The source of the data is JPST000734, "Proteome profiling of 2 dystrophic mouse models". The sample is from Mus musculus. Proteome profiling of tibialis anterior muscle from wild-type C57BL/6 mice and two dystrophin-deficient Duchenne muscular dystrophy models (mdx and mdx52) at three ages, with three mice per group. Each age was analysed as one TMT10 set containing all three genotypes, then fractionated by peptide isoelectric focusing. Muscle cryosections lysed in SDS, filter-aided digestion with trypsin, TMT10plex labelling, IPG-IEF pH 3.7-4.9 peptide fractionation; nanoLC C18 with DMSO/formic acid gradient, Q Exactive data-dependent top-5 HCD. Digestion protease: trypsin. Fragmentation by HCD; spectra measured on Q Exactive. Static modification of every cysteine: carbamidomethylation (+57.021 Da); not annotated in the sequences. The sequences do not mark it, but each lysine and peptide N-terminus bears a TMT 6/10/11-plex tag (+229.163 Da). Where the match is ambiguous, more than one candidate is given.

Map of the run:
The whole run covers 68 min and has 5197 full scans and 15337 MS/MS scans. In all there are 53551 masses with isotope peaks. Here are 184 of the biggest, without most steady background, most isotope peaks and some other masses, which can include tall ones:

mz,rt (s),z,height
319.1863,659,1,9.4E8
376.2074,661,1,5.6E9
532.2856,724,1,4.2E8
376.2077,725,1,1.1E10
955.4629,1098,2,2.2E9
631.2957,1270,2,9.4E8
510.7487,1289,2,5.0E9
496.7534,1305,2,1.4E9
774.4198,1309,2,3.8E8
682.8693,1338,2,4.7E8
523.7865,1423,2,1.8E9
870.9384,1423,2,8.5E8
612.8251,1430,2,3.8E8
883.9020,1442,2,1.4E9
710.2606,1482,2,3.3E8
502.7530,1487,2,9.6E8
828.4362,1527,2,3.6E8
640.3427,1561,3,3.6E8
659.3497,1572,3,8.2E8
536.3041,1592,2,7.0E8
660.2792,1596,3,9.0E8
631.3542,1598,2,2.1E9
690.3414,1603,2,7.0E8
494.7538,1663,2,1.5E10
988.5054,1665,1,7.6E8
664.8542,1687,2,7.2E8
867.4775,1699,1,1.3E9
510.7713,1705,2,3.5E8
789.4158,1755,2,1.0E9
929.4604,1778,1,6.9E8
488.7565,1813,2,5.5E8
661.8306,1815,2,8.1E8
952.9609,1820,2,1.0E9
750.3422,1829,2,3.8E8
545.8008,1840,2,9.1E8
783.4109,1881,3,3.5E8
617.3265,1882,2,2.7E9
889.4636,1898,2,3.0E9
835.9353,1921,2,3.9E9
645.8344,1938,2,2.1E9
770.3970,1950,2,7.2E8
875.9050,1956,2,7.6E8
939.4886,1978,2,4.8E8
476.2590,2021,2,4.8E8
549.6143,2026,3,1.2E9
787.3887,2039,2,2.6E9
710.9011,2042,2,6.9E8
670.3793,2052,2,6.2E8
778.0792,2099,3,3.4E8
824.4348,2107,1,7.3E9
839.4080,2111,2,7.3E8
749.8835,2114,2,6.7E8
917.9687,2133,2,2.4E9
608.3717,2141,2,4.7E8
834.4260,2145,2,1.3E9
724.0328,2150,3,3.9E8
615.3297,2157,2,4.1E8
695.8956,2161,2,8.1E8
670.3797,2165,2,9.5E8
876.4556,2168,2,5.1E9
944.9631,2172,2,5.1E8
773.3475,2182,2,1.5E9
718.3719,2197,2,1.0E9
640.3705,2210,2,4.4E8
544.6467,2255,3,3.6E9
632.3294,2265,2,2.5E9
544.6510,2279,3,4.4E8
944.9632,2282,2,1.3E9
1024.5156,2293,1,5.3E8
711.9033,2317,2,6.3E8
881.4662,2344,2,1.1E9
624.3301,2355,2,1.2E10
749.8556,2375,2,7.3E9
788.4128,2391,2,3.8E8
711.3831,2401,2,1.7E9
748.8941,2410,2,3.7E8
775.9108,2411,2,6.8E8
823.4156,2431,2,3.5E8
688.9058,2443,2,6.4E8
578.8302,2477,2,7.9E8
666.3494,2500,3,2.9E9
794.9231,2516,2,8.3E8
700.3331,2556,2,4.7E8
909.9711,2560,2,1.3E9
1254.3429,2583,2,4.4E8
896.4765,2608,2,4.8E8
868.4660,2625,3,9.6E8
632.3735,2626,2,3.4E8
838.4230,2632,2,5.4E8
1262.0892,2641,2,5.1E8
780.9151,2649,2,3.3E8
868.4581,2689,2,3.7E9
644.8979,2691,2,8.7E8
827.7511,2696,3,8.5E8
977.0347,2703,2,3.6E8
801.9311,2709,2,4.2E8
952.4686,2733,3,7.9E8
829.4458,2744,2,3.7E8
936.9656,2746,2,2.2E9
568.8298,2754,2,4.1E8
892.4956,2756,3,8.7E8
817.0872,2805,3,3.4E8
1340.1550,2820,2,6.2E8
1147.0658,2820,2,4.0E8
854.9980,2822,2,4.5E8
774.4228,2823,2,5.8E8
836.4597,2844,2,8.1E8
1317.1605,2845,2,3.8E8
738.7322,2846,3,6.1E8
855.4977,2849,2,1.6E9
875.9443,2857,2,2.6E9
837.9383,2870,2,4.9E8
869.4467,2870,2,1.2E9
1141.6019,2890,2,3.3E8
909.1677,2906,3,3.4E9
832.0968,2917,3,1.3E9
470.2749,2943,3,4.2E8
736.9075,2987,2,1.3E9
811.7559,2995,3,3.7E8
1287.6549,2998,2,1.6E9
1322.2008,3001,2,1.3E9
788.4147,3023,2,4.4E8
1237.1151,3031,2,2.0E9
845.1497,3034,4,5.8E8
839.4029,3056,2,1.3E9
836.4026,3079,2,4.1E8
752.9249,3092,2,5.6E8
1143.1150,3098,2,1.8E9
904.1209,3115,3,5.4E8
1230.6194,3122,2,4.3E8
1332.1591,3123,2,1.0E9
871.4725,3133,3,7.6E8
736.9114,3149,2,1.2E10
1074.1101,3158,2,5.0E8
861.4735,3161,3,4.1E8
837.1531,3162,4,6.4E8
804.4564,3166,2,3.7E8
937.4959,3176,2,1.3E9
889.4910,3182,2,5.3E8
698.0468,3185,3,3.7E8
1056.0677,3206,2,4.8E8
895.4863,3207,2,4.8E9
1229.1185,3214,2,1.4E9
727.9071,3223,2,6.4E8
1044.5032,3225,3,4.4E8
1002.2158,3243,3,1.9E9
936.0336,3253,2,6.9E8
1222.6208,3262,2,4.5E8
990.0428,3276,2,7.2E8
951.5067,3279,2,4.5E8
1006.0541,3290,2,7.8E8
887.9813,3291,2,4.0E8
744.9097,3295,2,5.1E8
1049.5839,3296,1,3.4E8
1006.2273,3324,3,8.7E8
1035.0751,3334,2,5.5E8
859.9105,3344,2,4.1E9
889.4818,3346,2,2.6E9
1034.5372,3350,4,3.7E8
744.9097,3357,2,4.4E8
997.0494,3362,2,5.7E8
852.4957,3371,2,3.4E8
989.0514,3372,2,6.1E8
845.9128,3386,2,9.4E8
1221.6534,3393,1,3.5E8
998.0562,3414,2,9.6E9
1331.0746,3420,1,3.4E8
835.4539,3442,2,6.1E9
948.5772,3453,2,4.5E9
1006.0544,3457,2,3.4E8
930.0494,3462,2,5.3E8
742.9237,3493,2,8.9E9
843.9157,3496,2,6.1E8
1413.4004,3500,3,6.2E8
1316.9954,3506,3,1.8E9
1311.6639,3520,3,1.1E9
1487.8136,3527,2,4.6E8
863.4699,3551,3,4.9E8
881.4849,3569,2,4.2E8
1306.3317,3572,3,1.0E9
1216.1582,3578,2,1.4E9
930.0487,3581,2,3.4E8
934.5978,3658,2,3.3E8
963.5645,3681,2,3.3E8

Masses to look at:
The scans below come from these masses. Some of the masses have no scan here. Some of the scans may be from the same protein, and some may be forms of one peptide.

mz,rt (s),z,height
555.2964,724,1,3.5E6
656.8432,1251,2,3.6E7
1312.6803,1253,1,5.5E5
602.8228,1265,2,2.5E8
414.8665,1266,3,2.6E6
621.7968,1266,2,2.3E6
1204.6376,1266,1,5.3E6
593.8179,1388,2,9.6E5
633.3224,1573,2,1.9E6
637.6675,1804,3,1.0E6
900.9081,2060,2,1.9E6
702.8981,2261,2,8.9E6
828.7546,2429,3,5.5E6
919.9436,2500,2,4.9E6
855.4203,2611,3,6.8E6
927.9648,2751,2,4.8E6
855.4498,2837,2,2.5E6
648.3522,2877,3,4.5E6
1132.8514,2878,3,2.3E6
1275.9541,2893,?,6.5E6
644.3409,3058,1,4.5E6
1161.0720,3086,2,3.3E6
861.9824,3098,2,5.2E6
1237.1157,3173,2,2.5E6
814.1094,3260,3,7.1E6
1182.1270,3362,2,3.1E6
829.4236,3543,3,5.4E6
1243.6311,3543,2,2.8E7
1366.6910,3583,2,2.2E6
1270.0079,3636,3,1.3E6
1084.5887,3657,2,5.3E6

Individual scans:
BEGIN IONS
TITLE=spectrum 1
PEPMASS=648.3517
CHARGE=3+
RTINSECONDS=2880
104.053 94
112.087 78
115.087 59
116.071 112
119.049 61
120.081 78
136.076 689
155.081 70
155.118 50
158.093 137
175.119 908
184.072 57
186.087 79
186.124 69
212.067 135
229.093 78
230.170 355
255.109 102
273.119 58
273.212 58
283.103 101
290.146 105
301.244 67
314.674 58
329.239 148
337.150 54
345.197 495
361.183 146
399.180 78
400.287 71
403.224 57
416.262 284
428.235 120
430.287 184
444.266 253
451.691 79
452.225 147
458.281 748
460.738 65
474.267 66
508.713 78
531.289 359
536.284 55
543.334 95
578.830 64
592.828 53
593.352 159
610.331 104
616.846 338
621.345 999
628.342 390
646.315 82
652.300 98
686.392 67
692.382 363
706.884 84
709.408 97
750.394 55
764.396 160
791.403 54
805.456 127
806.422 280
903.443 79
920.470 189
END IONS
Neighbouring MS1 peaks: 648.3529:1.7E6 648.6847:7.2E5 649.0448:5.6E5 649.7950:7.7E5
Interpretation: VDVE(me)RDNLIDDLQR
Chance of being right: 0.85
Runners-up: other, probability 0.15
From: Desmin (Des, P31001)
Peak identities:
175.12 → y(1)
531.29 → y(4)
230.17 → cleaved tag
416.26 → y(3)
444.27 → b(2)
764.40 → b(11)^2
329.24 → b(1)
158.09 → y(1)-NH3
428.24 → y(7)-NH3^2
543.33 → b(3)
706.88 → b(10)^2
646.32 → y(5)
112.09 → R-NH3 immonium
686.39 → b(4)
301.24 → a(1)
750.39 → y(12)^2
536.28 → b(7)^2
592.83 → b(8)^2

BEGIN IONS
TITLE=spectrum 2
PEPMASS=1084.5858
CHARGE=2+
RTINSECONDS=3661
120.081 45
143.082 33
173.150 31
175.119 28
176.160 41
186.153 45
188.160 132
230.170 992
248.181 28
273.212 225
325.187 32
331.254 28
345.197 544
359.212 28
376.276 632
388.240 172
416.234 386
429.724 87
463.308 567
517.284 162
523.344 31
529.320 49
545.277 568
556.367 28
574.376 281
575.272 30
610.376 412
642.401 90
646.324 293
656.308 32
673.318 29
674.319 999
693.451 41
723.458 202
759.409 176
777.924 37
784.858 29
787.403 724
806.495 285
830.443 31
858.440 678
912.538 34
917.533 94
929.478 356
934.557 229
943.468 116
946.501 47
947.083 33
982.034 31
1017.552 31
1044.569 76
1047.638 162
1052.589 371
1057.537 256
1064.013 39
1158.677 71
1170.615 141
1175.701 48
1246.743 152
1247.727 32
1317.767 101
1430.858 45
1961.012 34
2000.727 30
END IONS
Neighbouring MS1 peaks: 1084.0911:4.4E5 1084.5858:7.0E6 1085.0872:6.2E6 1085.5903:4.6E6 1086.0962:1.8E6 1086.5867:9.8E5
Interpretation: DAEELAAQLQM(ox)LFSK
Chance of being right: 0.99
Runners-up: none in contention
From: Chitobiosyldiphosphodolichol beta-mannosyltransferase (Alg1, Q921Q3)
Peak identities:
674.32 → b(4)
230.17 → cleaved tag
787.40 → b(5)
858.44 → b(6)
376.28 → y(1)
545.28 → b(3)
463.31 → y(2)
345.20 → b(1)
610.38 → y(3)
416.23 → b(2)
1052.59 → prec-CH4SO^2
929.48 → b(7)
646.32 → a(4)
806.50 → y(5)-CH4SO
1057.54 → b(8)
934.56 → y(6)-CH4SO
723.46 → y(4)
759.41 → a(5)
388.24 → a(2)
517.28 → a(3)
1047.64 → y(7)-CH4SO
1246.74 → y(9)-CH4SO
1170.62 → b(9)
1317.77 → y(10)-CH4SO
1175.70 → y(8)-CH4SO
120.08 → F immonium
1430.86 → y(11)-CH4SO
143.08 → internal AA
656.31 → b(4)-H2O
830.44 → a(6)

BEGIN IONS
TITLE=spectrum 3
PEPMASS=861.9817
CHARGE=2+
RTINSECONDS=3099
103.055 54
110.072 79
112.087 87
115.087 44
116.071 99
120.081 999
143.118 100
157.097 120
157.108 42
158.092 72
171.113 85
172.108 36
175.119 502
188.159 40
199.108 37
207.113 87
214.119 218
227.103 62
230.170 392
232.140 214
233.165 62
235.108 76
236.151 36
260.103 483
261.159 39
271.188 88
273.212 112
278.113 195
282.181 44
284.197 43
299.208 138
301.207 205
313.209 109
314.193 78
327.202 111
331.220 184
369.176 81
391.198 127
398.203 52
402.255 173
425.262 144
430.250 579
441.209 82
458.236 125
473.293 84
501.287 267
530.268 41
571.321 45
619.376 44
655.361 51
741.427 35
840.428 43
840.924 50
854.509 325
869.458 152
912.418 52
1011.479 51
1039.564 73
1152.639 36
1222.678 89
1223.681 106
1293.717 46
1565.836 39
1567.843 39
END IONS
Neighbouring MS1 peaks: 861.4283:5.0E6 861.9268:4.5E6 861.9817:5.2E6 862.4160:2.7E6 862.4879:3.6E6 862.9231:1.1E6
Interpretation: AEAPGVDLGILPEGR
Chance of being right: 0.99
Runners-up: none in contention
From: Protein Niban 1 (Niban1, Q3UW53)
Peak identities:
430.25 → b(2)
175.12 → y(1)
230.17 → cleaved tag
854.51 → y(8)
501.29 → b(3)
232.14 → y(2)
301.21 → b(1)
402.26 → a(2)
869.46 → b(7)
458.24 → y(4)
273.21 → a(1)
1223.68 → y(12) 13C
1222.68 → y(12)
112.09 → R-NH3 immonium
473.29 → a(3)
441.21 → y(4)-NH3
369.18 → internal PGVD
1039.56 → b(9)
158.09 → y(1)-NH3
655.36 → b(5)
1293.72 → y(13)
571.32 → y(5)
284.20 → internal LGI
157.11 → y(1)-H2O
1152.64 → b(10)
741.43 → y(7)

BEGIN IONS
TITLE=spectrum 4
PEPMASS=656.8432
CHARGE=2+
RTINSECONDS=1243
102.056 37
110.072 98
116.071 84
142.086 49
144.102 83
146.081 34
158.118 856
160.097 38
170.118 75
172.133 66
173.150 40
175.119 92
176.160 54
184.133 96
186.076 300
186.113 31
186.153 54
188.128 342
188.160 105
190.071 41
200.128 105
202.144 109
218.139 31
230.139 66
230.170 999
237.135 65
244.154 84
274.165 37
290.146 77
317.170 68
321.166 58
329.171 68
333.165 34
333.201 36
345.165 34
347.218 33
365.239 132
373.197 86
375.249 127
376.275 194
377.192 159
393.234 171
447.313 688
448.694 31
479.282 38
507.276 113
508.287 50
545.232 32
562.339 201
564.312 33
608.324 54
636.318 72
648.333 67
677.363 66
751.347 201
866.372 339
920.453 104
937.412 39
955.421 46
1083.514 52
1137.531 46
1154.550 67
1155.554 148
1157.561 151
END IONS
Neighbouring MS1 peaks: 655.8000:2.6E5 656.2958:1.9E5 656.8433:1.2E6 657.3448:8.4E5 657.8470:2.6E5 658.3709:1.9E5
Interpretation: YNEDDAK
Chance of being right: 0.99
Runners-up: none in contention
From: E3 ubiquitin-protein ligase ARIH1 (Arih1, Q9Z1K5)
Peak identities:
230.17 → cleaved tag
447.31 → y(2)
866.37 → b(5)
751.35 → b(4)
562.34 → y(3)
376.28 → y(1)
393.23 → b(1)
365.24 → a(1)
507.28 → b(2)
920.45 → y(6)
636.32 → b(3)
648.33 → prec-NH3^2
677.36 → y(4)
608.32 → a(3)
937.41 → b(6)
479.28 → a(2)
102.06 → E immonium

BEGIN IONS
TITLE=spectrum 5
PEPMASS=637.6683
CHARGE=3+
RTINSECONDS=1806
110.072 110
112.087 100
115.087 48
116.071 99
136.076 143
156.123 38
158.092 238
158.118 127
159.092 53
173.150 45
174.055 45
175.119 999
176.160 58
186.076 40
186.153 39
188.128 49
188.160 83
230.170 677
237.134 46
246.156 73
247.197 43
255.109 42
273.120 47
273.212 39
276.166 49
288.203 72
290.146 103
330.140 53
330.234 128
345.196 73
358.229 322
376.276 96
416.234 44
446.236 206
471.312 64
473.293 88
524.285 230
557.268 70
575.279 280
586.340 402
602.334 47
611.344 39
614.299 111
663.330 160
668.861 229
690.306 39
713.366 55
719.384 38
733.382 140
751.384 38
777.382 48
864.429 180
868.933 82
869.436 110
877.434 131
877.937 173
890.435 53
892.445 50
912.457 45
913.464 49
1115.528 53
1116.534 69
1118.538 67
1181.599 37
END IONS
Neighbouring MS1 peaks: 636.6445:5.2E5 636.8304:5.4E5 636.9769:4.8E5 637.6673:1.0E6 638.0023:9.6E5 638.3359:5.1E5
Interpretation: QLDYDKDEVGDR
Chance of being right: 0.99
Runners-up: none in contention
From: Thrombospondin-2 (Thbs2, Q03350)
Peak identities:
175.12 → y(1)
230.17 → cleaved tag
586.34 → b(3)
358.23 → b(1)
575.28 → y(5)
158.09 → y(1)-NH3
524.29 → y(7)^2
668.86 → b(7)^2
446.24 → y(4)
864.43 → b(5)
663.33 → y(9)^2
136.08 → Y immonium
733.38 → b(8)^2
330.23 → a(1)
869.44 → b(11)^2 13C
290.15 → y(2)
112.09 → R-NH3 immonium
473.29 → internal DK
868.93 → b(11)^2
557.27 → y(5)-H2O
471.31 → b(2)
330.14 → y(3)-NH3
777.38 → y(11)^2
602.33 → internal KDE
273.12 → y(2)-NH3
611.34 → b(6)^2
690.31 → y(6)
751.38 → internal DYDK

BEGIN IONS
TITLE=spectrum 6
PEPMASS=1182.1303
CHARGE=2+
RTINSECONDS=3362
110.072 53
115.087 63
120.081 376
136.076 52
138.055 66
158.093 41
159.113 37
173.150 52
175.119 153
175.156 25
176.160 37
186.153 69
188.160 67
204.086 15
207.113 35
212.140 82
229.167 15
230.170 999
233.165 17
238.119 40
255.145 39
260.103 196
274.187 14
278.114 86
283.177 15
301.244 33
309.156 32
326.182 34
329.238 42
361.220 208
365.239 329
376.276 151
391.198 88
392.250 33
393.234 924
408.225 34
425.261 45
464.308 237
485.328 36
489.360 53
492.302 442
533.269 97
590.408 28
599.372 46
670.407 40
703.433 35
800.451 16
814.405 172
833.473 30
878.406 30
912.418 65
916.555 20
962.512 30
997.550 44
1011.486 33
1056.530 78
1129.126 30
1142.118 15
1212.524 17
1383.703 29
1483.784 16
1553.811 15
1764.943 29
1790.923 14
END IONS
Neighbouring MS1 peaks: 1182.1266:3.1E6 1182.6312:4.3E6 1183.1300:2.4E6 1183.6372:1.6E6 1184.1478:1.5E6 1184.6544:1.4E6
Interpretation: YVPR(cit)AVLVDLEP(ox)GTMDSVR
Chance of being right: 0.20
Runners-up: YVPR(cit)AVLVDLEPGTM(ox)DSVR, probability 0.10; other, probability 0.70
Too few site-determining ions to place the modification firmly.
From: Tubulin beta-4B chain (Tubb4b, P68372) (or a close relative), if the peptide is right
Peak identities for the first candidate:
230.17 → cleaved tag
393.23 → b(1)
492.30 → b(2)
365.24 → a(1)
464.31 → a(2)
361.22 → y(3)
175.12 → y(1)
136.08 → Y immonium
158.09 → y(1)-NH3
326.18 → internal PR(cit)A
878.41 → y(8)
916.56 → b(6)
800.45 → b(5)-NH3
274.19 → y(2)

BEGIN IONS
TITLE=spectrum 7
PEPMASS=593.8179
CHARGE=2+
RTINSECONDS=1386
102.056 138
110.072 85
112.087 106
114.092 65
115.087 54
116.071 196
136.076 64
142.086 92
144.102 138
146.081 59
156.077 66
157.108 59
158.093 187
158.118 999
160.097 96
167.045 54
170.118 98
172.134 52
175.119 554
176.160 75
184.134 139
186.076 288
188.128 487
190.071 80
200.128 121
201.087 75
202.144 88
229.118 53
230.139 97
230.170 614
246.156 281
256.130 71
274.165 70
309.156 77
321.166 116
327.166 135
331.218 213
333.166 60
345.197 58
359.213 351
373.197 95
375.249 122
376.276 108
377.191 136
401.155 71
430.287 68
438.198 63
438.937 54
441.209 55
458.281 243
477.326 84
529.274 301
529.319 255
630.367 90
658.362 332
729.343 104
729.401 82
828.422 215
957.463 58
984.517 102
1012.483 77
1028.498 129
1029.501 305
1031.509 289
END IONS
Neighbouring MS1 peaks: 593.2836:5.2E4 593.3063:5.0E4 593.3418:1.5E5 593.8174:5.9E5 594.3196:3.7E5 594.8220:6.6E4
Interpretation: EVAEAD(-h2o)SVR
Chance of being right: 0.75
Runners-up: EVAEADS(-h2o)VR, probability 0.15
Too few site-determining ions to place the modification firmly.
From: Plectin (Plec, Q9QXS1)
Peak identities for the first candidate:
230.17 → cleaved tag
175.12 → y(1)
359.21 → b(1)
658.36 → b(4)
529.27 → y(5)
529.32 → b(3)
458.28 → b(2)
828.42 → y(8)
331.22 → a(1)
158.09 → y(1)-NH3
102.06 → E immonium
112.09 → R-NH3 immonium
630.37 → a(4)
729.40 → b(5)
430.29 → a(2)
157.11 → y(1)-H2O
441.21 → y(4)-NH3

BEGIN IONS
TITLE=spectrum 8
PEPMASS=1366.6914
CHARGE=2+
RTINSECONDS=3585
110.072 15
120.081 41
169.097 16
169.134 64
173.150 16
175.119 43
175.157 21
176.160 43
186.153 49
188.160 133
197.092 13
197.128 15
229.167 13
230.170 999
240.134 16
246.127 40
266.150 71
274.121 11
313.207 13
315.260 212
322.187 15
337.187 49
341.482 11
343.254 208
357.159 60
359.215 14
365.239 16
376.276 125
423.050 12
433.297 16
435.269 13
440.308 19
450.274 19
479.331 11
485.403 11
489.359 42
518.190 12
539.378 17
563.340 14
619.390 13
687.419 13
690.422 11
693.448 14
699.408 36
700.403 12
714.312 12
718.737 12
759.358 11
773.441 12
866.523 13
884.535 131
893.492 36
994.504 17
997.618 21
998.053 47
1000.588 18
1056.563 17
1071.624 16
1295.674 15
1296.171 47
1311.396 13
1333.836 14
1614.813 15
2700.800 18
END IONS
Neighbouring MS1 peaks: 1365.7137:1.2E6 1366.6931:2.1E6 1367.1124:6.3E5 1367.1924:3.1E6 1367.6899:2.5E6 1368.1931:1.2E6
Interpretation: IPVCIEDECNM(ox)ELPPAALLFR
Chance of being right: 0.99
Runners-up: none in contention
From: Constitutive coactivator of PPAR-gamma-like protein 2 (Fam120c, Q8C3F2)
Peak identities:
230.17 → cleaved tag
315.26 → a(1)
343.25 → b(1)
884.54 → y(8)
266.15 → internal PPA
357.16 → internal PVC
337.19 → internal PPAA
175.12 → y(1)
120.08 → F immonium
699.41 → b(4)
997.62 → y(9)
450.27 → internal PPAAL
440.31 → b(2)
539.38 → b(3)
1056.56 → b(7)
240.13 → internal PAA
322.19 → y(2)
619.39 → y(5)
435.27 → y(3)
518.19 → internal CIED
714.31 → internal PVCIED
690.42 → y(6)

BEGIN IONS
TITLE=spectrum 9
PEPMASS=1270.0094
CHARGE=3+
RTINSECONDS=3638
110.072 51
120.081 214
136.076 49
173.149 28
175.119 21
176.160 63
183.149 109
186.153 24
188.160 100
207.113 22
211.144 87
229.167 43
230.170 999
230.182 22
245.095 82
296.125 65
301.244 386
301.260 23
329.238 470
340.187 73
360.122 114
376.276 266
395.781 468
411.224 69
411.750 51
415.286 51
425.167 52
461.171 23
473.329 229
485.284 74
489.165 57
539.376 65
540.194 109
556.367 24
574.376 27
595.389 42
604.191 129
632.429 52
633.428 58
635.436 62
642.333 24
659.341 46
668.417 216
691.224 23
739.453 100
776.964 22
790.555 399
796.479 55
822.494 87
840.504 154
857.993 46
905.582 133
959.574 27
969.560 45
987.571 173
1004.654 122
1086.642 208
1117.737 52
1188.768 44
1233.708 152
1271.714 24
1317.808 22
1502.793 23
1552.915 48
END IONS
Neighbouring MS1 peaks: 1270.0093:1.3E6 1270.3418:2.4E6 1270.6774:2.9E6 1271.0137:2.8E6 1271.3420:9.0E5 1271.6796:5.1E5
Interpretation: VPLEATFVFPM(ox)DEDSAVYSFEALVDGKK
Chance of being right: 0.99
Runners-up: none in contention
From: von Willebrand factor A domain-containing protein 5A (Vwa5a, Q99KC8)
Peak identities:
230.17 → cleaved tag
329.24 → b(1)
395.78 → y(3)^2
790.56 → y(3)
301.24 → a(1)
376.28 → y(1)
668.42 → b(4)
120.08 → F immonium
1086.64 → b(8)
987.57 → b(7)
840.50 → b(6)
1233.71 → b(9)
905.58 → y(4)
604.19 → internal PM(ox)DED
1004.65 → y(5)
360.12 → internal PM(ox)D
183.15 → internal PL-CO
739.45 → b(5)
211.14 → internal PL
822.49 → b(6)-H2O
245.10 → internal PM(ox)
340.19 → internal PLE
411.22 → internal PLEA
539.38 → b(3)
489.17 → internal PM(ox)DE
1117.74 → y(6)
415.29 → internal GK
136.08 → Y immonium
659.34 → internal PLEATF
857.99 → y(11)^2
969.56 → b(7)-H2O
1188.77 → y(7)
959.57 → a(7)
691.22 → internal PM(ox)DEDS
1317.81 → y(8)

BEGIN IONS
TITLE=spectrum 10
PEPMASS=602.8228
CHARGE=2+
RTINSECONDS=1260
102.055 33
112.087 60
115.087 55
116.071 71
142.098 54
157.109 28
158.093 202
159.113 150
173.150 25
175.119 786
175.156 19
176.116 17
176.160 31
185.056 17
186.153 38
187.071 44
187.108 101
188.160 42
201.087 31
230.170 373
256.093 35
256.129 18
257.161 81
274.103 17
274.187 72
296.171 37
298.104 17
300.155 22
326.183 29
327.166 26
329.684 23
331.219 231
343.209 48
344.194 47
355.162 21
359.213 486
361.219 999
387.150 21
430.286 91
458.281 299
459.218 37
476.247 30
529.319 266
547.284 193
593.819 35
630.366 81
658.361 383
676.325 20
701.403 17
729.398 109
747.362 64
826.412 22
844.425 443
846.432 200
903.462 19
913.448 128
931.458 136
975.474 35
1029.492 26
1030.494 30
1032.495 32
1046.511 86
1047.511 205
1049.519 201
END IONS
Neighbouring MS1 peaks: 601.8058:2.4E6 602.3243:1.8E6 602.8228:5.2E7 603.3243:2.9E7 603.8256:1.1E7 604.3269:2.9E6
Interpretation: EVAEADSVR
Chance of being right: 0.99
Runners-up: none in contention
From: Plectin (Plec, Q9QXS1)
Peak identities:
361.22 → y(3)
175.12 → y(1)
359.21 → b(1)
844.43 → b(6)
658.36 → b(4)
230.17 → cleaved tag
458.28 → b(2)
529.32 → b(3)
331.22 → a(1)
158.09 → y(1)-NH3
846.43 → y(8)
547.28 → y(5)
159.11 → internal SV-CO
931.46 → b(7)
913.45 → b(7)-H2O
729.40 → b(5)
187.11 → internal SV
430.29 → a(2)
257.16 → y(2)-NH3
630.37 → a(4)
274.19 → y(2)
747.36 → y(7)
112.09 → R-NH3 immonium
343.21 → y(3)-H2O
344.19 → y(3)-NH3
187.07 → internal AD
459.22 → y(4)-NH3
593.82 → prec-H2O^2
256.09 → internal ADS-H2O
102.06 → E immonium
201.09 → internal AE
476.25 → y(4)
157.11 → y(1)-H2O
826.41 → b(6)-H2O
300.16 → internal VAE
387.15 → internal AEAD
676.33 → y(6)
903.46 → a(7)
274.10 → internal ADS
701.40 → a(5)

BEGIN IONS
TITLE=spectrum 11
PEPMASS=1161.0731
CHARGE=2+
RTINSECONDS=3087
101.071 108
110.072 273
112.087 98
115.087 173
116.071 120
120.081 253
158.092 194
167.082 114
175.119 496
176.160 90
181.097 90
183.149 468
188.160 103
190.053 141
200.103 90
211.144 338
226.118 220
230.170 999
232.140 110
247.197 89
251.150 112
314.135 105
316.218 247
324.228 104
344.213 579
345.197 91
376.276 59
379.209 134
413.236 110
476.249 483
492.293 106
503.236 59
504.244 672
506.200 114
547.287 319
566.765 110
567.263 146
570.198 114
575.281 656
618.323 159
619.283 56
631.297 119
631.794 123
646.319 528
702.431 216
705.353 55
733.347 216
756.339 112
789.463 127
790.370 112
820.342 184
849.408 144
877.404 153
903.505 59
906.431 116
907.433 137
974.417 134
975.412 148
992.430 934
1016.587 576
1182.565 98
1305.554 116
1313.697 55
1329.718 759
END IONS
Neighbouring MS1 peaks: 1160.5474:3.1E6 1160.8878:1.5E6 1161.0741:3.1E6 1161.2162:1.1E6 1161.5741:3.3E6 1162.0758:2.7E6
Interpretation: NCAASGSDPTDLNSPLLFGR
Chance of being right: 0.99
Runners-up: none in contention
From: Dual E2 ubiquitin-conjugating enzyme/E3 ubiquitin-protein ligase BIRC6 (Birc6, O88738)
Peak identities:
230.17 → cleaved tag
992.43 → b(8)
1329.72 → y(12)
504.24 → b(2)
575.28 → b(3)
344.21 → b(1)
1016.59 → y(9)
646.32 → b(4)
175.12 → y(1)
476.25 → a(2)
183.15 → internal PL-CO
211.14 → internal PL
547.29 → a(3)
120.08 → F immonium
316.22 → a(1)
702.43 → y(6)
733.35 → b(5)
158.09 → y(1)-NH3
618.32 → a(4)
877.40 → b(7)
975.41 → b(8)-NH3
849.41 → a(7)
379.21 → y(3)
974.42 → b(8)-H2O
789.46 → y(7)
1305.55 → b(11)
790.37 → b(6)
232.14 → y(2)
492.29 → y(4)
314.14 → internal DPT
324.23 → internal PLL
112.09 → R-NH3 immonium
903.51 → y(8)
705.35 → a(5)

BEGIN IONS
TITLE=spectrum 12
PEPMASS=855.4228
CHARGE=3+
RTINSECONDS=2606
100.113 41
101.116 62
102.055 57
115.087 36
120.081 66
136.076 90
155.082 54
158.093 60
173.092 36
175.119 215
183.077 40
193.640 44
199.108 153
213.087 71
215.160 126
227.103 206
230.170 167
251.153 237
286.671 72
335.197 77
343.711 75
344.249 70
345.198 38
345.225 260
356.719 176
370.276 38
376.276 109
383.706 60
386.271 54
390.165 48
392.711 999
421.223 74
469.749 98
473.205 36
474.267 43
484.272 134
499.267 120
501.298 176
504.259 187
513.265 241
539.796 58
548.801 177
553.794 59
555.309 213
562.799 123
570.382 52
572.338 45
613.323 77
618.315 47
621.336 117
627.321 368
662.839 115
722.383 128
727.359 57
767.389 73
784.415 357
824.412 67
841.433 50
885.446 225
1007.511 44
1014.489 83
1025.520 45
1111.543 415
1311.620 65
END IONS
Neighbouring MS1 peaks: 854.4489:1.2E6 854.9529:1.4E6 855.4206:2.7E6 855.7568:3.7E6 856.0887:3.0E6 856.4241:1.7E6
Interpretation: RDAPDGPSVEAEPEYTFEGLR
Chance of being right: 0.99
Runners-up: none in contention
From: Plectin (Plec, Q9QXS1)
Peak identities:
392.71 → b(5)^2
1111.54 → y(9)
627.32 → b(10)^2
784.42 → b(5)
345.23 → y(3)
513.27 → b(8)^2
251.15 → b(2)^2
885.45 → y(7)
175.12 → y(1)
555.31 → b(3)-NH3
227.10 → internal EP
504.26 → b(8)-H2O^2
501.30 → b(2)
230.17 → cleaved tag
199.11 → internal EP-CO
484.27 → b(2)-NH3
722.38 → y(6)
562.80 → b(9)^2
621.34 → y(5)
662.84 → b(11)^2
469.75 → b(7)^2
136.08 → Y immonium
1014.49 → y(8)
335.20 → b(4)^2
421.22 → b(6)^2
767.39 → b(5)-NH3
286.67 → b(3)^2
213.09 → internal PD
824.41 → b(6)-NH3
120.08 → F immonium
1311.62 → y(11)
158.09 → y(1)-NH3
383.71 → b(5)-H2O^2
553.79 → b(9)-H2O^2
727.36 → b(12)^2
102.06 → E immonium
155.08 → internal GP
386.27 → b(1)
841.43 → b(6)
390.17 → internal PEY
618.32 → b(10)-H2O^2
572.34 → b(3)
1025.52 → b(8)
1007.51 → b(8)-H2O
193.64 → b(1)^2
474.27 → y(4)

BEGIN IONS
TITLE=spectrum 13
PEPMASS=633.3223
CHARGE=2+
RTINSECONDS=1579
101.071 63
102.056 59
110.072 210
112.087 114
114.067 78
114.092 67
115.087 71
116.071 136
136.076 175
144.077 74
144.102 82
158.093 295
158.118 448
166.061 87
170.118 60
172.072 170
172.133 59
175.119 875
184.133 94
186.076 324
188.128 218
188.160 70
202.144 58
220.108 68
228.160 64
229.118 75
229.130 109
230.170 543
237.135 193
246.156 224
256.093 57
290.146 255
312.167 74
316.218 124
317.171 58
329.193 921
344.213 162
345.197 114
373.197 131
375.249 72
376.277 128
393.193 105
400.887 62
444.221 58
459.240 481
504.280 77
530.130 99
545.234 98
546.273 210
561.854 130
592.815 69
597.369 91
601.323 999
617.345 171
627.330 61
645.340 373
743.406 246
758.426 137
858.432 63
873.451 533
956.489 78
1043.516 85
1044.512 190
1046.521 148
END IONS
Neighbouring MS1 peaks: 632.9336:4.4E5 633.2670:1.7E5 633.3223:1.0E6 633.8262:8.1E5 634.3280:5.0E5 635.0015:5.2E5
Interpretation: NDSVLDM(ox)AR
Chance of being right: 0.99
Runners-up: none in contention
From: Dual E2 ubiquitin-conjugating enzyme/E3 ubiquitin-protein ligase BIRC6 (Birc6, O88738)
Peak identities:
601.32 → prec-CH4SO^2
329.19 → y(3)-CH4SO
175.12 → y(1)
230.17 → cleaved tag
873.45 → b(6)
459.24 → b(2)
645.34 → b(4)
158.09 → y(1)-NH3
743.41 → y(7)-CH4SO
246.16 → y(2)
546.27 → b(3)
617.35 → a(4)
344.21 → b(1)
758.43 → b(5)
316.22 → a(1)
112.09 → R-NH3 immonium
229.13 → y(2)-NH3
393.19 → y(3)
956.49 → b(7)-CH4SO
858.43 → y(8)-CH4SO
627.33 → b(4)-H2O
444.22 → y(4)-CH4SO

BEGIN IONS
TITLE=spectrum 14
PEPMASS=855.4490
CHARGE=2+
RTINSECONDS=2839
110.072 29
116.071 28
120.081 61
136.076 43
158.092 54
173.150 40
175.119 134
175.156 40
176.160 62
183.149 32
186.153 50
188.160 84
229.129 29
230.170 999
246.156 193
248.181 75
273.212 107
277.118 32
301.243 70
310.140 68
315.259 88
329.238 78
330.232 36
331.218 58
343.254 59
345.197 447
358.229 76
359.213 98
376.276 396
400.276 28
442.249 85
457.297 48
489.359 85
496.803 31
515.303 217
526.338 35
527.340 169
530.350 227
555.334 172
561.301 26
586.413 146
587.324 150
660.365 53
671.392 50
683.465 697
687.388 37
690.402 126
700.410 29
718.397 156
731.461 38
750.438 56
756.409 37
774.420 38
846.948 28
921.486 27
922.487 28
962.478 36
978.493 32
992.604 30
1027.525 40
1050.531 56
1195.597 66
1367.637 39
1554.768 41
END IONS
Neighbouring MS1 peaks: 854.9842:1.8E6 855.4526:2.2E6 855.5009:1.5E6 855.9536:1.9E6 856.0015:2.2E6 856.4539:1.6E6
Interpretation: IGDTASFEVSVEAR
Chance of being right: 0.99
Runners-up: none in contention
From: Integrin beta-5 (Itgb5, O70309)
Peak identities:
230.17 → cleaved tag
515.30 → b(3)
246.16 → y(2)
175.12 → y(1)
315.26 → a(1)
1195.60 → y(11)
120.08 → F immonium
343.25 → b(1)
1050.53 → b(8)
158.09 → y(1)-NH3
660.37 → y(6)
1367.64 → y(13)
774.42 → b(6)
756.41 → b(6)-H2O
687.39 → b(5)
229.13 → y(2)-NH3
922.49 → b(7) 13C
400.28 → b(2)
921.49 → b(7)
561.30 → y(5)

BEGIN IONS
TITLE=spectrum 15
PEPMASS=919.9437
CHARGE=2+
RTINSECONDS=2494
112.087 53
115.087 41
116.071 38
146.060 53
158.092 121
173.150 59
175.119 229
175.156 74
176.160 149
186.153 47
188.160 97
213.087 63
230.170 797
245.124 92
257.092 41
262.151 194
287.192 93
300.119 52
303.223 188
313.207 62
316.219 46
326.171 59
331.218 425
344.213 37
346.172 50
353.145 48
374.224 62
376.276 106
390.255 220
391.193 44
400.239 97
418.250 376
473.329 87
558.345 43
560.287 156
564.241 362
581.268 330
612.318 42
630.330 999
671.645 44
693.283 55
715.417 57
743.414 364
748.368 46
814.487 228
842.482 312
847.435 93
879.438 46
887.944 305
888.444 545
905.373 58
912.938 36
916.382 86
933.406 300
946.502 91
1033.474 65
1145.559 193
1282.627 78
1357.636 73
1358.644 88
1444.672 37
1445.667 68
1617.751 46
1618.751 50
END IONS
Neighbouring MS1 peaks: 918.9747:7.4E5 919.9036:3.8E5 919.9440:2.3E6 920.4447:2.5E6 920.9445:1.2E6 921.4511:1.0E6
Interpretation: TSPDLVPM(ox)GDW(diox)TSR
Chance of being right: 0.85
Runners-up: TSPDLVP(ox)MGDW(diox)TSR, probability 0.05
Too few site-determining ions to place the modification firmly.
From: AP-2 complex subunit alpha-2 (Ap2a2, P17427)
Peak identities for the first candidate:
630.33 → b(4)
230.17 → cleaved tag
888.44 → prec-CH4SO^2 13C
331.22 → b(1)
418.25 → b(2)
743.41 → b(5)
564.24 → y(4)-NH3
581.27 → y(4)
842.48 → b(6)
887.94 → prec-CH4SO^2
933.41 → y(8)-CH4SO
175.12 → y(1)
814.49 → a(6)
390.26 → a(2)
262.15 → y(2)
1145.56 → y(10)-CH4SO
303.22 → a(1)
158.09 → y(1)-NH3
400.24 → b(2)-H2O
245.12 → y(2)-NH3
1358.64 → y(12)-CH4SO 13C
1357.64 → y(12)-CH4SO
213.09 → internal PD
326.17 → internal PDL
715.42 → a(5)
112.09 → R-NH3 immonium
300.12 → internal SPD
346.17 → y(3)-NH3
612.32 → b(4)-H2O
1444.67 → y(13)-CH4SO

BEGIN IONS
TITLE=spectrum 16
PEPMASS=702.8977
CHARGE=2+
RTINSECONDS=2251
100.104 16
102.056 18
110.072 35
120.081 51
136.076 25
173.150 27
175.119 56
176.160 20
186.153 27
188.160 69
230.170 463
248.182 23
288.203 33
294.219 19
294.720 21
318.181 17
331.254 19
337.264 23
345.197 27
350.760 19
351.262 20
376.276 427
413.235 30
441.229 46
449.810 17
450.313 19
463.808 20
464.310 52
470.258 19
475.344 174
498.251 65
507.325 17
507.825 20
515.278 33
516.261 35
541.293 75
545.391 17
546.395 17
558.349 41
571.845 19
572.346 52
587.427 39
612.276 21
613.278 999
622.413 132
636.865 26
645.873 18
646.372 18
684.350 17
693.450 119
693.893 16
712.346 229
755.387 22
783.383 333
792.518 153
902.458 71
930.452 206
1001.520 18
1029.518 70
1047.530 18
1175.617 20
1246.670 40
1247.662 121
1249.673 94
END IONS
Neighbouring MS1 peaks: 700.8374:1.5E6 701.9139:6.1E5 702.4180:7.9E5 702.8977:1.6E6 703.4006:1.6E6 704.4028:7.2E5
Interpretation: D(-h2o)GGGDVAFVK
Chance of being right: 0.35
Runners-up: DGGGD(-h2o)VAFVK, probability 0.25; other, probability 0.40
Too few site-determining ions to place the modification firmly.
From: Serotransferrin (Tf, Q921I1), if the peptide is right
Peak identities for the first candidate:
613.28 → b(5)
230.17 → cleaved tag
376.28 → y(1)
783.38 → b(7)
712.35 → b(6)
930.45 → b(8)
475.34 → y(2)
792.52 → y(5)
622.41 → y(3)
693.45 → y(4)
902.46 → a(8)
1029.52 → b(9)
498.25 → b(4)
120.08 → F immonium
441.23 → b(3)
413.24 → a(3)
755.39 → a(7)
470.26 → a(4)
1001.52 → a(9)
318.18 → internal VAF
684.35 → a(6)
693.89 → prec-H2O^2

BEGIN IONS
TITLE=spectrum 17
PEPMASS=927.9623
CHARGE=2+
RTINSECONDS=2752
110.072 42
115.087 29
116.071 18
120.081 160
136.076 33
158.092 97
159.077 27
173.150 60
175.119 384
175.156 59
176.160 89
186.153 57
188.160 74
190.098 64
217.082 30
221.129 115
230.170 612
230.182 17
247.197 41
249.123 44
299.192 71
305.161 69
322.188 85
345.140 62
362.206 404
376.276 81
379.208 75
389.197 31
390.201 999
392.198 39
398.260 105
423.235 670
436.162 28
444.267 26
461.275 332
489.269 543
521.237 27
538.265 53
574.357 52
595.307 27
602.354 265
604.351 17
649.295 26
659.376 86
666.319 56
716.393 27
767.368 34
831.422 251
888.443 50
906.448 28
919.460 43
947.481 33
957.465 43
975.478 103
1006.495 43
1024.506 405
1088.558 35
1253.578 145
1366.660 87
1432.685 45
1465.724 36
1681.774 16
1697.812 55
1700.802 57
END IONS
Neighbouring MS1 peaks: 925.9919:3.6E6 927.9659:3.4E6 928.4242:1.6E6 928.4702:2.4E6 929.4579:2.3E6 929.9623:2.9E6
Interpretation: CVIGGDGSLTGADTFR
Chance of being right: 0.99
Runners-up: none in contention
From: ATP-dependent 6-phosphofructokinase, muscle type (Pfkm, P47857)
Peak identities:
390.20 → b(1)
423.24 → y(3)
230.17 → cleaved tag
489.27 → b(2)
1024.51 → y(10)
362.21 → a(1)
175.12 → y(1)
461.28 → a(2)
602.35 → b(3)
831.42 → b(6)
120.08 → F immonium
1253.58 → y(13)
221.13 → internal TF-CO
975.48 → b(8)
158.09 → y(1)-NH3
1366.66 → y(14)
659.38 → b(4)
322.19 → y(2)
305.16 → y(2)-NH3
345.14 → internal TGAD
666.32 → y(6)
538.27 → y(4)
574.36 → a(3)
888.44 → b(7)
1432.69 → b(13)
249.12 → internal TF
1006.50 → y(10)-H2O
957.47 → b(8)-H2O
1465.72 → y(15)
1088.56 → b(9)
767.37 → y(7)
947.48 → a(8)
217.08 → internal DT
521.24 → y(4)-NH3
716.39 → b(5)
159.08 → internal TG
649.30 → y(6)-NH3

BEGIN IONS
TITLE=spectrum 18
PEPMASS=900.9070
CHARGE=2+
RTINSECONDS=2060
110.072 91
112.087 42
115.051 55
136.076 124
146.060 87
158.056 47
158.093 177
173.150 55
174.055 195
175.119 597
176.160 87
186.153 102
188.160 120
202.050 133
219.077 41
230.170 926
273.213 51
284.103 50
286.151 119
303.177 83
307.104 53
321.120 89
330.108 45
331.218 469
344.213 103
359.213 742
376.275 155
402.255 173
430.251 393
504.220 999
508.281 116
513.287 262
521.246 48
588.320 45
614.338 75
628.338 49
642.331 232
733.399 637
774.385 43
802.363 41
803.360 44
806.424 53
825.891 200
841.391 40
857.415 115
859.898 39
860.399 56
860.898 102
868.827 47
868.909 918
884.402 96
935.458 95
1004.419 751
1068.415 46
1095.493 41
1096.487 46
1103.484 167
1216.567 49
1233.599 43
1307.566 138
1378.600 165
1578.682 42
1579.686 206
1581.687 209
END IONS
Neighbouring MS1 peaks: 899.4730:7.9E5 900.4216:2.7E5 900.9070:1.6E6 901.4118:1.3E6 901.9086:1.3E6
Interpretation: EAM(ox)ECSDVIW(diox)QR
Chance of being right: 0.90
Runners-up: none in contention
From: LanC-like protein 2 (Lancl2, Q9JJK2)
Peak identities:
504.22 → y(3)-NH3
230.17 → cleaved tag
868.91 → prec-CH4SO^2
1004.42 → b(7)-CH4SO
359.21 → b(1)
733.40 → y(5)
175.12 → y(1)
331.22 → a(1)
430.25 → b(2)
513.29 → b(3)-CH4SO
642.33 → b(4)-CH4SO
158.09 → y(1)-NH3
402.26 → a(2)
1103.48 → b(8)-CH4SO
1378.60 → y(11)-CH4SO
1307.57 → y(10)-CH4SO
286.15 → y(2)-NH3
935.46 → y(7)
303.18 → y(2)
1216.57 → b(9)-CH4SO
521.25 → y(3)
1096.49 → y(8) 13C
1068.42 → b(7)
112.09 → R-NH3 immonium
1095.49 → y(8)
802.36 → b(5)-CH4SO

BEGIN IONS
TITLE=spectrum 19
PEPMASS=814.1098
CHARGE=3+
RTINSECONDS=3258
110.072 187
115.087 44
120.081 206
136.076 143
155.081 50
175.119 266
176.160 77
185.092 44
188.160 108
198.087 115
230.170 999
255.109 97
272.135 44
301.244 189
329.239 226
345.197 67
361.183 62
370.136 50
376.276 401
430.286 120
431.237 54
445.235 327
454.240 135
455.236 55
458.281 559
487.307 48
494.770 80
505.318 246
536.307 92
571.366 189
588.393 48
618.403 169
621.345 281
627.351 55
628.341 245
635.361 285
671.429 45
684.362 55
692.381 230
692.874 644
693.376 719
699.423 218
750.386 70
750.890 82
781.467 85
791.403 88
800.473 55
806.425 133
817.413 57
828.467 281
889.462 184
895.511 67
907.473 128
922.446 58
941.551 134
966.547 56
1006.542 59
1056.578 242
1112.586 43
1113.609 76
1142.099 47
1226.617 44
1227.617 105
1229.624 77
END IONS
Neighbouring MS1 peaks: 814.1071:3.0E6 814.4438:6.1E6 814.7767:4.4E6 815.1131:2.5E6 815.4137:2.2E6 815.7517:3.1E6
Interpretation: VELQELN(deam)DRFANYIEK
Chance of being right: 0.99
Runners-up: none in contention
From: Desmin (Des, P31001)
Peak identities:
230.17 → cleaved tag
693.38 → y(9)^2 13C
692.87 → y(9)^2
458.28 → b(2)
376.28 → y(1)
635.36 → y(8)^2
828.47 → b(5)
505.32 → y(2)
1056.58 → b(7)
329.24 → b(1)
699.42 → b(4)
120.08 → F immonium
301.24 → a(1)
571.37 → b(3)
618.40 → y(3)
136.08 → Y immonium
941.55 → b(6)
430.29 → a(2)
781.47 → y(4)
750.89 → y(10)^2 13C
1113.61 → y(7)
750.39 → y(10)^2
895.51 → y(5)
966.55 → y(6)
800.47 → a(5)
684.36 → y(9)-NH3^2
487.31 → y(2)-H2O
671.43 → a(4)
272.14 → internal DR

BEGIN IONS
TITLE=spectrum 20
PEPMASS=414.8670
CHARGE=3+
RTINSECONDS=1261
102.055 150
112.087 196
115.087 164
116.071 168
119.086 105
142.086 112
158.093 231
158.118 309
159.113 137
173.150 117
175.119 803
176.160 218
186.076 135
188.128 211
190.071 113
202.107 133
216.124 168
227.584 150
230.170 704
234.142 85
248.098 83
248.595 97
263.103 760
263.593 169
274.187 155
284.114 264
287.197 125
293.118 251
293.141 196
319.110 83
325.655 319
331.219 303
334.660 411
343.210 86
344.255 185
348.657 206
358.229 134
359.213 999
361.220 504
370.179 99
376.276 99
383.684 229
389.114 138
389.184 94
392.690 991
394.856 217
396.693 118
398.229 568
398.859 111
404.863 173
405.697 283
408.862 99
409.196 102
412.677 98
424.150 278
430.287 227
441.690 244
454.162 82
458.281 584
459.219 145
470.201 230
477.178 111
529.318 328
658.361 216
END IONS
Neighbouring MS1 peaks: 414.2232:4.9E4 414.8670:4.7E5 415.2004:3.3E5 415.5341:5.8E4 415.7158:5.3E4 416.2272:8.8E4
Against scan 10, the neutral mass is about 37.95 Da heavier. Shared peaks include scan 10's b(1), b(2), b(3), b(4), y(1), y(2) and y(3).
Interpretation: EVAEADSVR and a calcium ion in place of two protons (+37.947 Da), position not fixed by the fragments
Chance of being right: 0.90
Runners-up: none in contention
From: Plectin (Plec, Q9QXS1)
Peak identities:
359.21 → b(1)
175.12 → y(1)
230.17 → cleaved tag
458.28 → b(2)
361.22 → y(3)
529.32 → b(3)
331.22 → a(1)
284.11 → y(5)-H2O^2
293.12 → y(5)^2
158.09 → y(1)-NH3
430.29 → a(2)
658.36 → b(4)
112.09 → R-NH3 immonium
274.19 → y(2)
102.06 → E immonium
409.20 → prec-H2O^3 13C
408.86 → prec-H2O^3
248.60 → y(4)-H2O^2
343.21 → y(3)-H2O

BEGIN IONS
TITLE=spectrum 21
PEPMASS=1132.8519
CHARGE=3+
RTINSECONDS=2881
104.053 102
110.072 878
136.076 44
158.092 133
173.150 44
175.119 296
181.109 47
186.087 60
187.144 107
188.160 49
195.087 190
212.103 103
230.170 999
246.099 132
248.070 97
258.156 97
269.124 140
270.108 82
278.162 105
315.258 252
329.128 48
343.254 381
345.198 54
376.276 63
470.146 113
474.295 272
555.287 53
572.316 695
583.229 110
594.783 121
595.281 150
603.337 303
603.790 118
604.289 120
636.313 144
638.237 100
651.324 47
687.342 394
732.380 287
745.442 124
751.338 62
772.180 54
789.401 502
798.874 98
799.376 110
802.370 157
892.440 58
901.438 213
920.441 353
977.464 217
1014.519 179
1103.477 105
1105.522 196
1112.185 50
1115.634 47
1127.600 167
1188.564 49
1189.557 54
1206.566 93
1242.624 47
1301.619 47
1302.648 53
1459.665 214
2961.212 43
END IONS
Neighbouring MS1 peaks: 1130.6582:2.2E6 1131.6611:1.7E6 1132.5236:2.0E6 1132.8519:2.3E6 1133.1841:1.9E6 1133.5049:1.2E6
Interpretation: IMEEGMGQTISCPAHGCDILVDDNTVM(ox)R with an M+2 precursor
Chance of being right: 0.90
Runners-up: none in contention
From: E3 ubiquitin-protein ligase ARIH1 (Arih1, Q9Z1K5)
Peak identities:
230.17 → cleaved tag
110.07 → H immonium
572.32 → y(5)-CH4SO
789.40 → b(5)
687.34 → y(6)-CH4SO
343.25 → b(1)
920.44 → b(6)
603.34 → b(3)
175.12 → y(1)
732.38 → b(4)
474.30 → b(2)
315.26 → a(1)
977.46 → b(7)
901.44 → y(8)-CH4SO
1105.52 → b(8)
195.09 → internal HG
1014.52 → y(9)-CH4SO
1127.60 → y(10)-CH4SO
802.37 → y(7)-CH4SO
636.31 → y(5)
158.09 → y(1)-NH3
470.15 → internal HGCD
104.05 → M immonium
638.24 → internal PAHGCD
248.07 → internal SC
258.16 → y(2)-CH4SO
1206.57 → b(9)
751.34 → y(6)
186.09 → internal GQ
892.44 → a(6)
1189.56 → b(9)-H2O 13C
1188.56 → b(9)-H2O
329.13 → internal CPA
1242.62 → y(11)-CH4SO

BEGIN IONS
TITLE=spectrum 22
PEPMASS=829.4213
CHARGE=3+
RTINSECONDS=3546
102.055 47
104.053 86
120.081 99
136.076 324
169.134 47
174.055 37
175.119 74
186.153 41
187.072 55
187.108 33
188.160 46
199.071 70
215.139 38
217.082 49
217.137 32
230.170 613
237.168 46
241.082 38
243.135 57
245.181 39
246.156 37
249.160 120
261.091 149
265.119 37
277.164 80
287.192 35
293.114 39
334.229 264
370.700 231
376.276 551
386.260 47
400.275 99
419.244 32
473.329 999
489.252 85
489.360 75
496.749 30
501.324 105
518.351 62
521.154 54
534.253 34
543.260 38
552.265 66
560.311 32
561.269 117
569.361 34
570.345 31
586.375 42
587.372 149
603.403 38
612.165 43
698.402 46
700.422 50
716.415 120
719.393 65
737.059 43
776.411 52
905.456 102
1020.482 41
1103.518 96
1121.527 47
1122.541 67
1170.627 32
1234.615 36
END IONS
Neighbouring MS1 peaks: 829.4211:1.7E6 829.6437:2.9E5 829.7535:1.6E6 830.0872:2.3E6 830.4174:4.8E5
Interpretation: GITW(diox)GEDTLMEYLENPK
Chance of being right: 0.90
Runners-up: none in contention
From: Cytochrome c, somatic (Cycs, P62897)
Peak identities:
473.33 → y(2)
230.17 → cleaved tag
376.28 → y(1)
136.08 → Y immonium
261.09 → internal ME
587.37 → y(3)
716.42 → y(4)
501.32 → b(3)
905.46 → b(6)
400.28 → b(2)
1103.52 → b(8)-H2O
104.05 → M immonium
199.07 → internal DT-H2O
719.39 → b(4)
243.14 → internal LE
187.07 → internal GE
776.41 → b(5)
217.08 → internal DT
102.06 → E immonium
1121.53 → b(8)
237.17 → y(2)^2
698.40 → y(4)-H2O
1020.48 → b(7)
293.11 → internal EY
215.14 → internal IT
265.12 → internal EY-CO
1234.62 → b(9)
287.19 → b(1)
569.36 → y(3)-H2O
570.35 → y(3)-NH3

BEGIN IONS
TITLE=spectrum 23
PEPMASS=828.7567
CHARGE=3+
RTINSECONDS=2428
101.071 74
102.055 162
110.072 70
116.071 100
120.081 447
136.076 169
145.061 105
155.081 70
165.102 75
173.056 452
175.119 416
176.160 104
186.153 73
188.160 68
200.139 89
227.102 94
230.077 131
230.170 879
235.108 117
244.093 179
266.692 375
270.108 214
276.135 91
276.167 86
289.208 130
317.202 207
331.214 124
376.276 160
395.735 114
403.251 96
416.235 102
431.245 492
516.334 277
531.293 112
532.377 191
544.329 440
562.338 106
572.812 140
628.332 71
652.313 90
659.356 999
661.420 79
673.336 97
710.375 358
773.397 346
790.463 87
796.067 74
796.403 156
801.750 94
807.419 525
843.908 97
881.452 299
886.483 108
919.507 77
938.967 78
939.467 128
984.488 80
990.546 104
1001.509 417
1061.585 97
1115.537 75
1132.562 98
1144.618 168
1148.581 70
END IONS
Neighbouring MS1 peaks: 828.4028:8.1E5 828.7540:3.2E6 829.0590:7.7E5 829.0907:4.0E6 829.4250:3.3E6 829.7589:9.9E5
Interpretation: SNLN(deam)NIDFQM(ox)AAEEEKR
Chance of being right: 0.98
Runners-up: none in contention
From: Adenylosuccinate lyase (Adsl, P54822)
Peak identities:
659.36 → b(4)
230.17 → cleaved tag
807.42 → prec-CH4SO^3
431.25 → b(2)
120.08 → F immonium
544.33 → b(3)
1001.51 → b(7)
175.12 → y(1)
266.69 → y(2)^2
773.40 → b(5)
516.33 → a(3)
317.20 → b(1)
532.38 → y(2)
1144.62 → y(8)-CH4SO
102.06 → E immonium
230.08 → internal N(deam)N
289.21 → a(1)
331.21 → y(3)^2
395.74 → y(4)^2
531.29 → y(7)^2
886.48 → b(6)
990.55 → y(6)
1061.59 → y(7)
403.25 → a(2)
276.14 → internal FQ
790.46 → y(4)
984.49 → b(7)-NH3
661.42 → y(3)
919.51 → y(5)
101.07 → Q immonium
1148.58 → b(8)

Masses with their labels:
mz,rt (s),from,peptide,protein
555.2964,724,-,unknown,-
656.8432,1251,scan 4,YNEDDAK,Arih1
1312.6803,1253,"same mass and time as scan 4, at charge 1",YNEDDAK,Arih1
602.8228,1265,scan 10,EVAEADSVR,Plec
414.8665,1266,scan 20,EVAEADSVR with a calcium ion in place of two protons (+37.947 Da) (unlocalised),Plec
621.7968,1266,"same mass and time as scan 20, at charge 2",EVAEADSVR with a calcium ion in place of two protons (+37.947 Da) (unlocalised),Plec
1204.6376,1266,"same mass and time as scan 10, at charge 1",EVAEADSVR,Plec
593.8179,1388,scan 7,EVAEAD(-h2o)SVR (site uncertain),Plec
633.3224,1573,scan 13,NDSVLDM(ox)AR,Birc6
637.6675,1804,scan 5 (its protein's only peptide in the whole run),QLDYDKDEVGDR,Thbs2 (rests on one peptide)
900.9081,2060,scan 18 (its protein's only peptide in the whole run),EAM(ox)ECSDVIW(diox)QR,Lancl2 (rests on one peptide)
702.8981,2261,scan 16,D(-h2o)GGGDVAFVK (only a guess),"Tf, if the peptide is right"
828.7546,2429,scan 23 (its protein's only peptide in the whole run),SNLN(deam)NIDFQM(ox)AAEEEKR,Adsl (rests on one peptide)
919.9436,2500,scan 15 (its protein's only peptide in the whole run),TSPDLVPM(ox)GDW(diox)TSR (site uncertain),Ap2a2 (rests on one peptide)
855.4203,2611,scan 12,RDAPDGPSVEAEPEYTFEGLR,Plec
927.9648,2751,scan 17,CVIGGDGSLTGADTFR,Pfkm
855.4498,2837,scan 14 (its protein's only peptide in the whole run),IGDTASFEVSVEAR,Itgb5 (rests on one peptide)
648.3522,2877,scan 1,VDVE(me)RDNLIDDLQR,Des
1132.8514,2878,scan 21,IMEEGMGQTISCPAHGCDILVDDNTVM(ox)R with an M+2 precursor,Arih1
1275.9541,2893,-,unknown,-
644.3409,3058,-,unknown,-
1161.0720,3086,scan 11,NCAASGSDPTDLNSPLLFGR,Birc6
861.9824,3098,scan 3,AEAPGVDLGILPEGR,Niban1
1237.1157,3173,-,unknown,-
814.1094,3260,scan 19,VELQELN(deam)DRFANYIEK,Des
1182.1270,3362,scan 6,YVPR(cit)AVLVDLEP(ox)GTMDSVR (only a guess),"Tubb4b (or a close relative), if the peptide is right"
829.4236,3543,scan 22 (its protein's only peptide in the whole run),GITW(diox)GEDTLMEYLENPK,Cycs (rests on one peptide)
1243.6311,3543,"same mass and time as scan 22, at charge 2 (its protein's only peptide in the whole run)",GITW(diox)GEDTLMEYLENPK,Cycs (rests on one peptide)
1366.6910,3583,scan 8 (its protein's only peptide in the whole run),IPVCIEDECNM(ox)ELPPAALLFR,Fam120c (rests on one peptide)
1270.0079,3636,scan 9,VPLEATFVFPM(ox)DEDSAVYSFEALVDGKK,Vwa5a
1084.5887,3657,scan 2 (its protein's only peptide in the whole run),DAEELAAQLQM(ox)LFSK,Alg1 (rests on one peptide)

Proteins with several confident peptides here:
- Scans 1 and 19: 2 peptides of Desmin (Des, P31001). These scans cover residues 109-124 and 175-188 of its 469 residues.
- Scans 4 and 21: 2 peptides of E3 ubiquitin-protein ligase ARIH1 (Arih1, Q9Z1K5). These scans cover residues 218-245 and 390-396 of its 555 residues.
- Scans 7, 10, 12 and 20: 2 peptides of Plectin (Plec, Q9QXS1). These scans cover residues 2774-2794 and 3153-3161 of its 4691 residues.
- Scans 11 and 13: 2 peptides of Dual E2 ubiquitin-conjugating enzyme/E3 ubiquitin-protein ligase BIRC6 (Birc6, O88738). These scans cover residues 3426-3445 and 4403-4411 of its 4882 residues.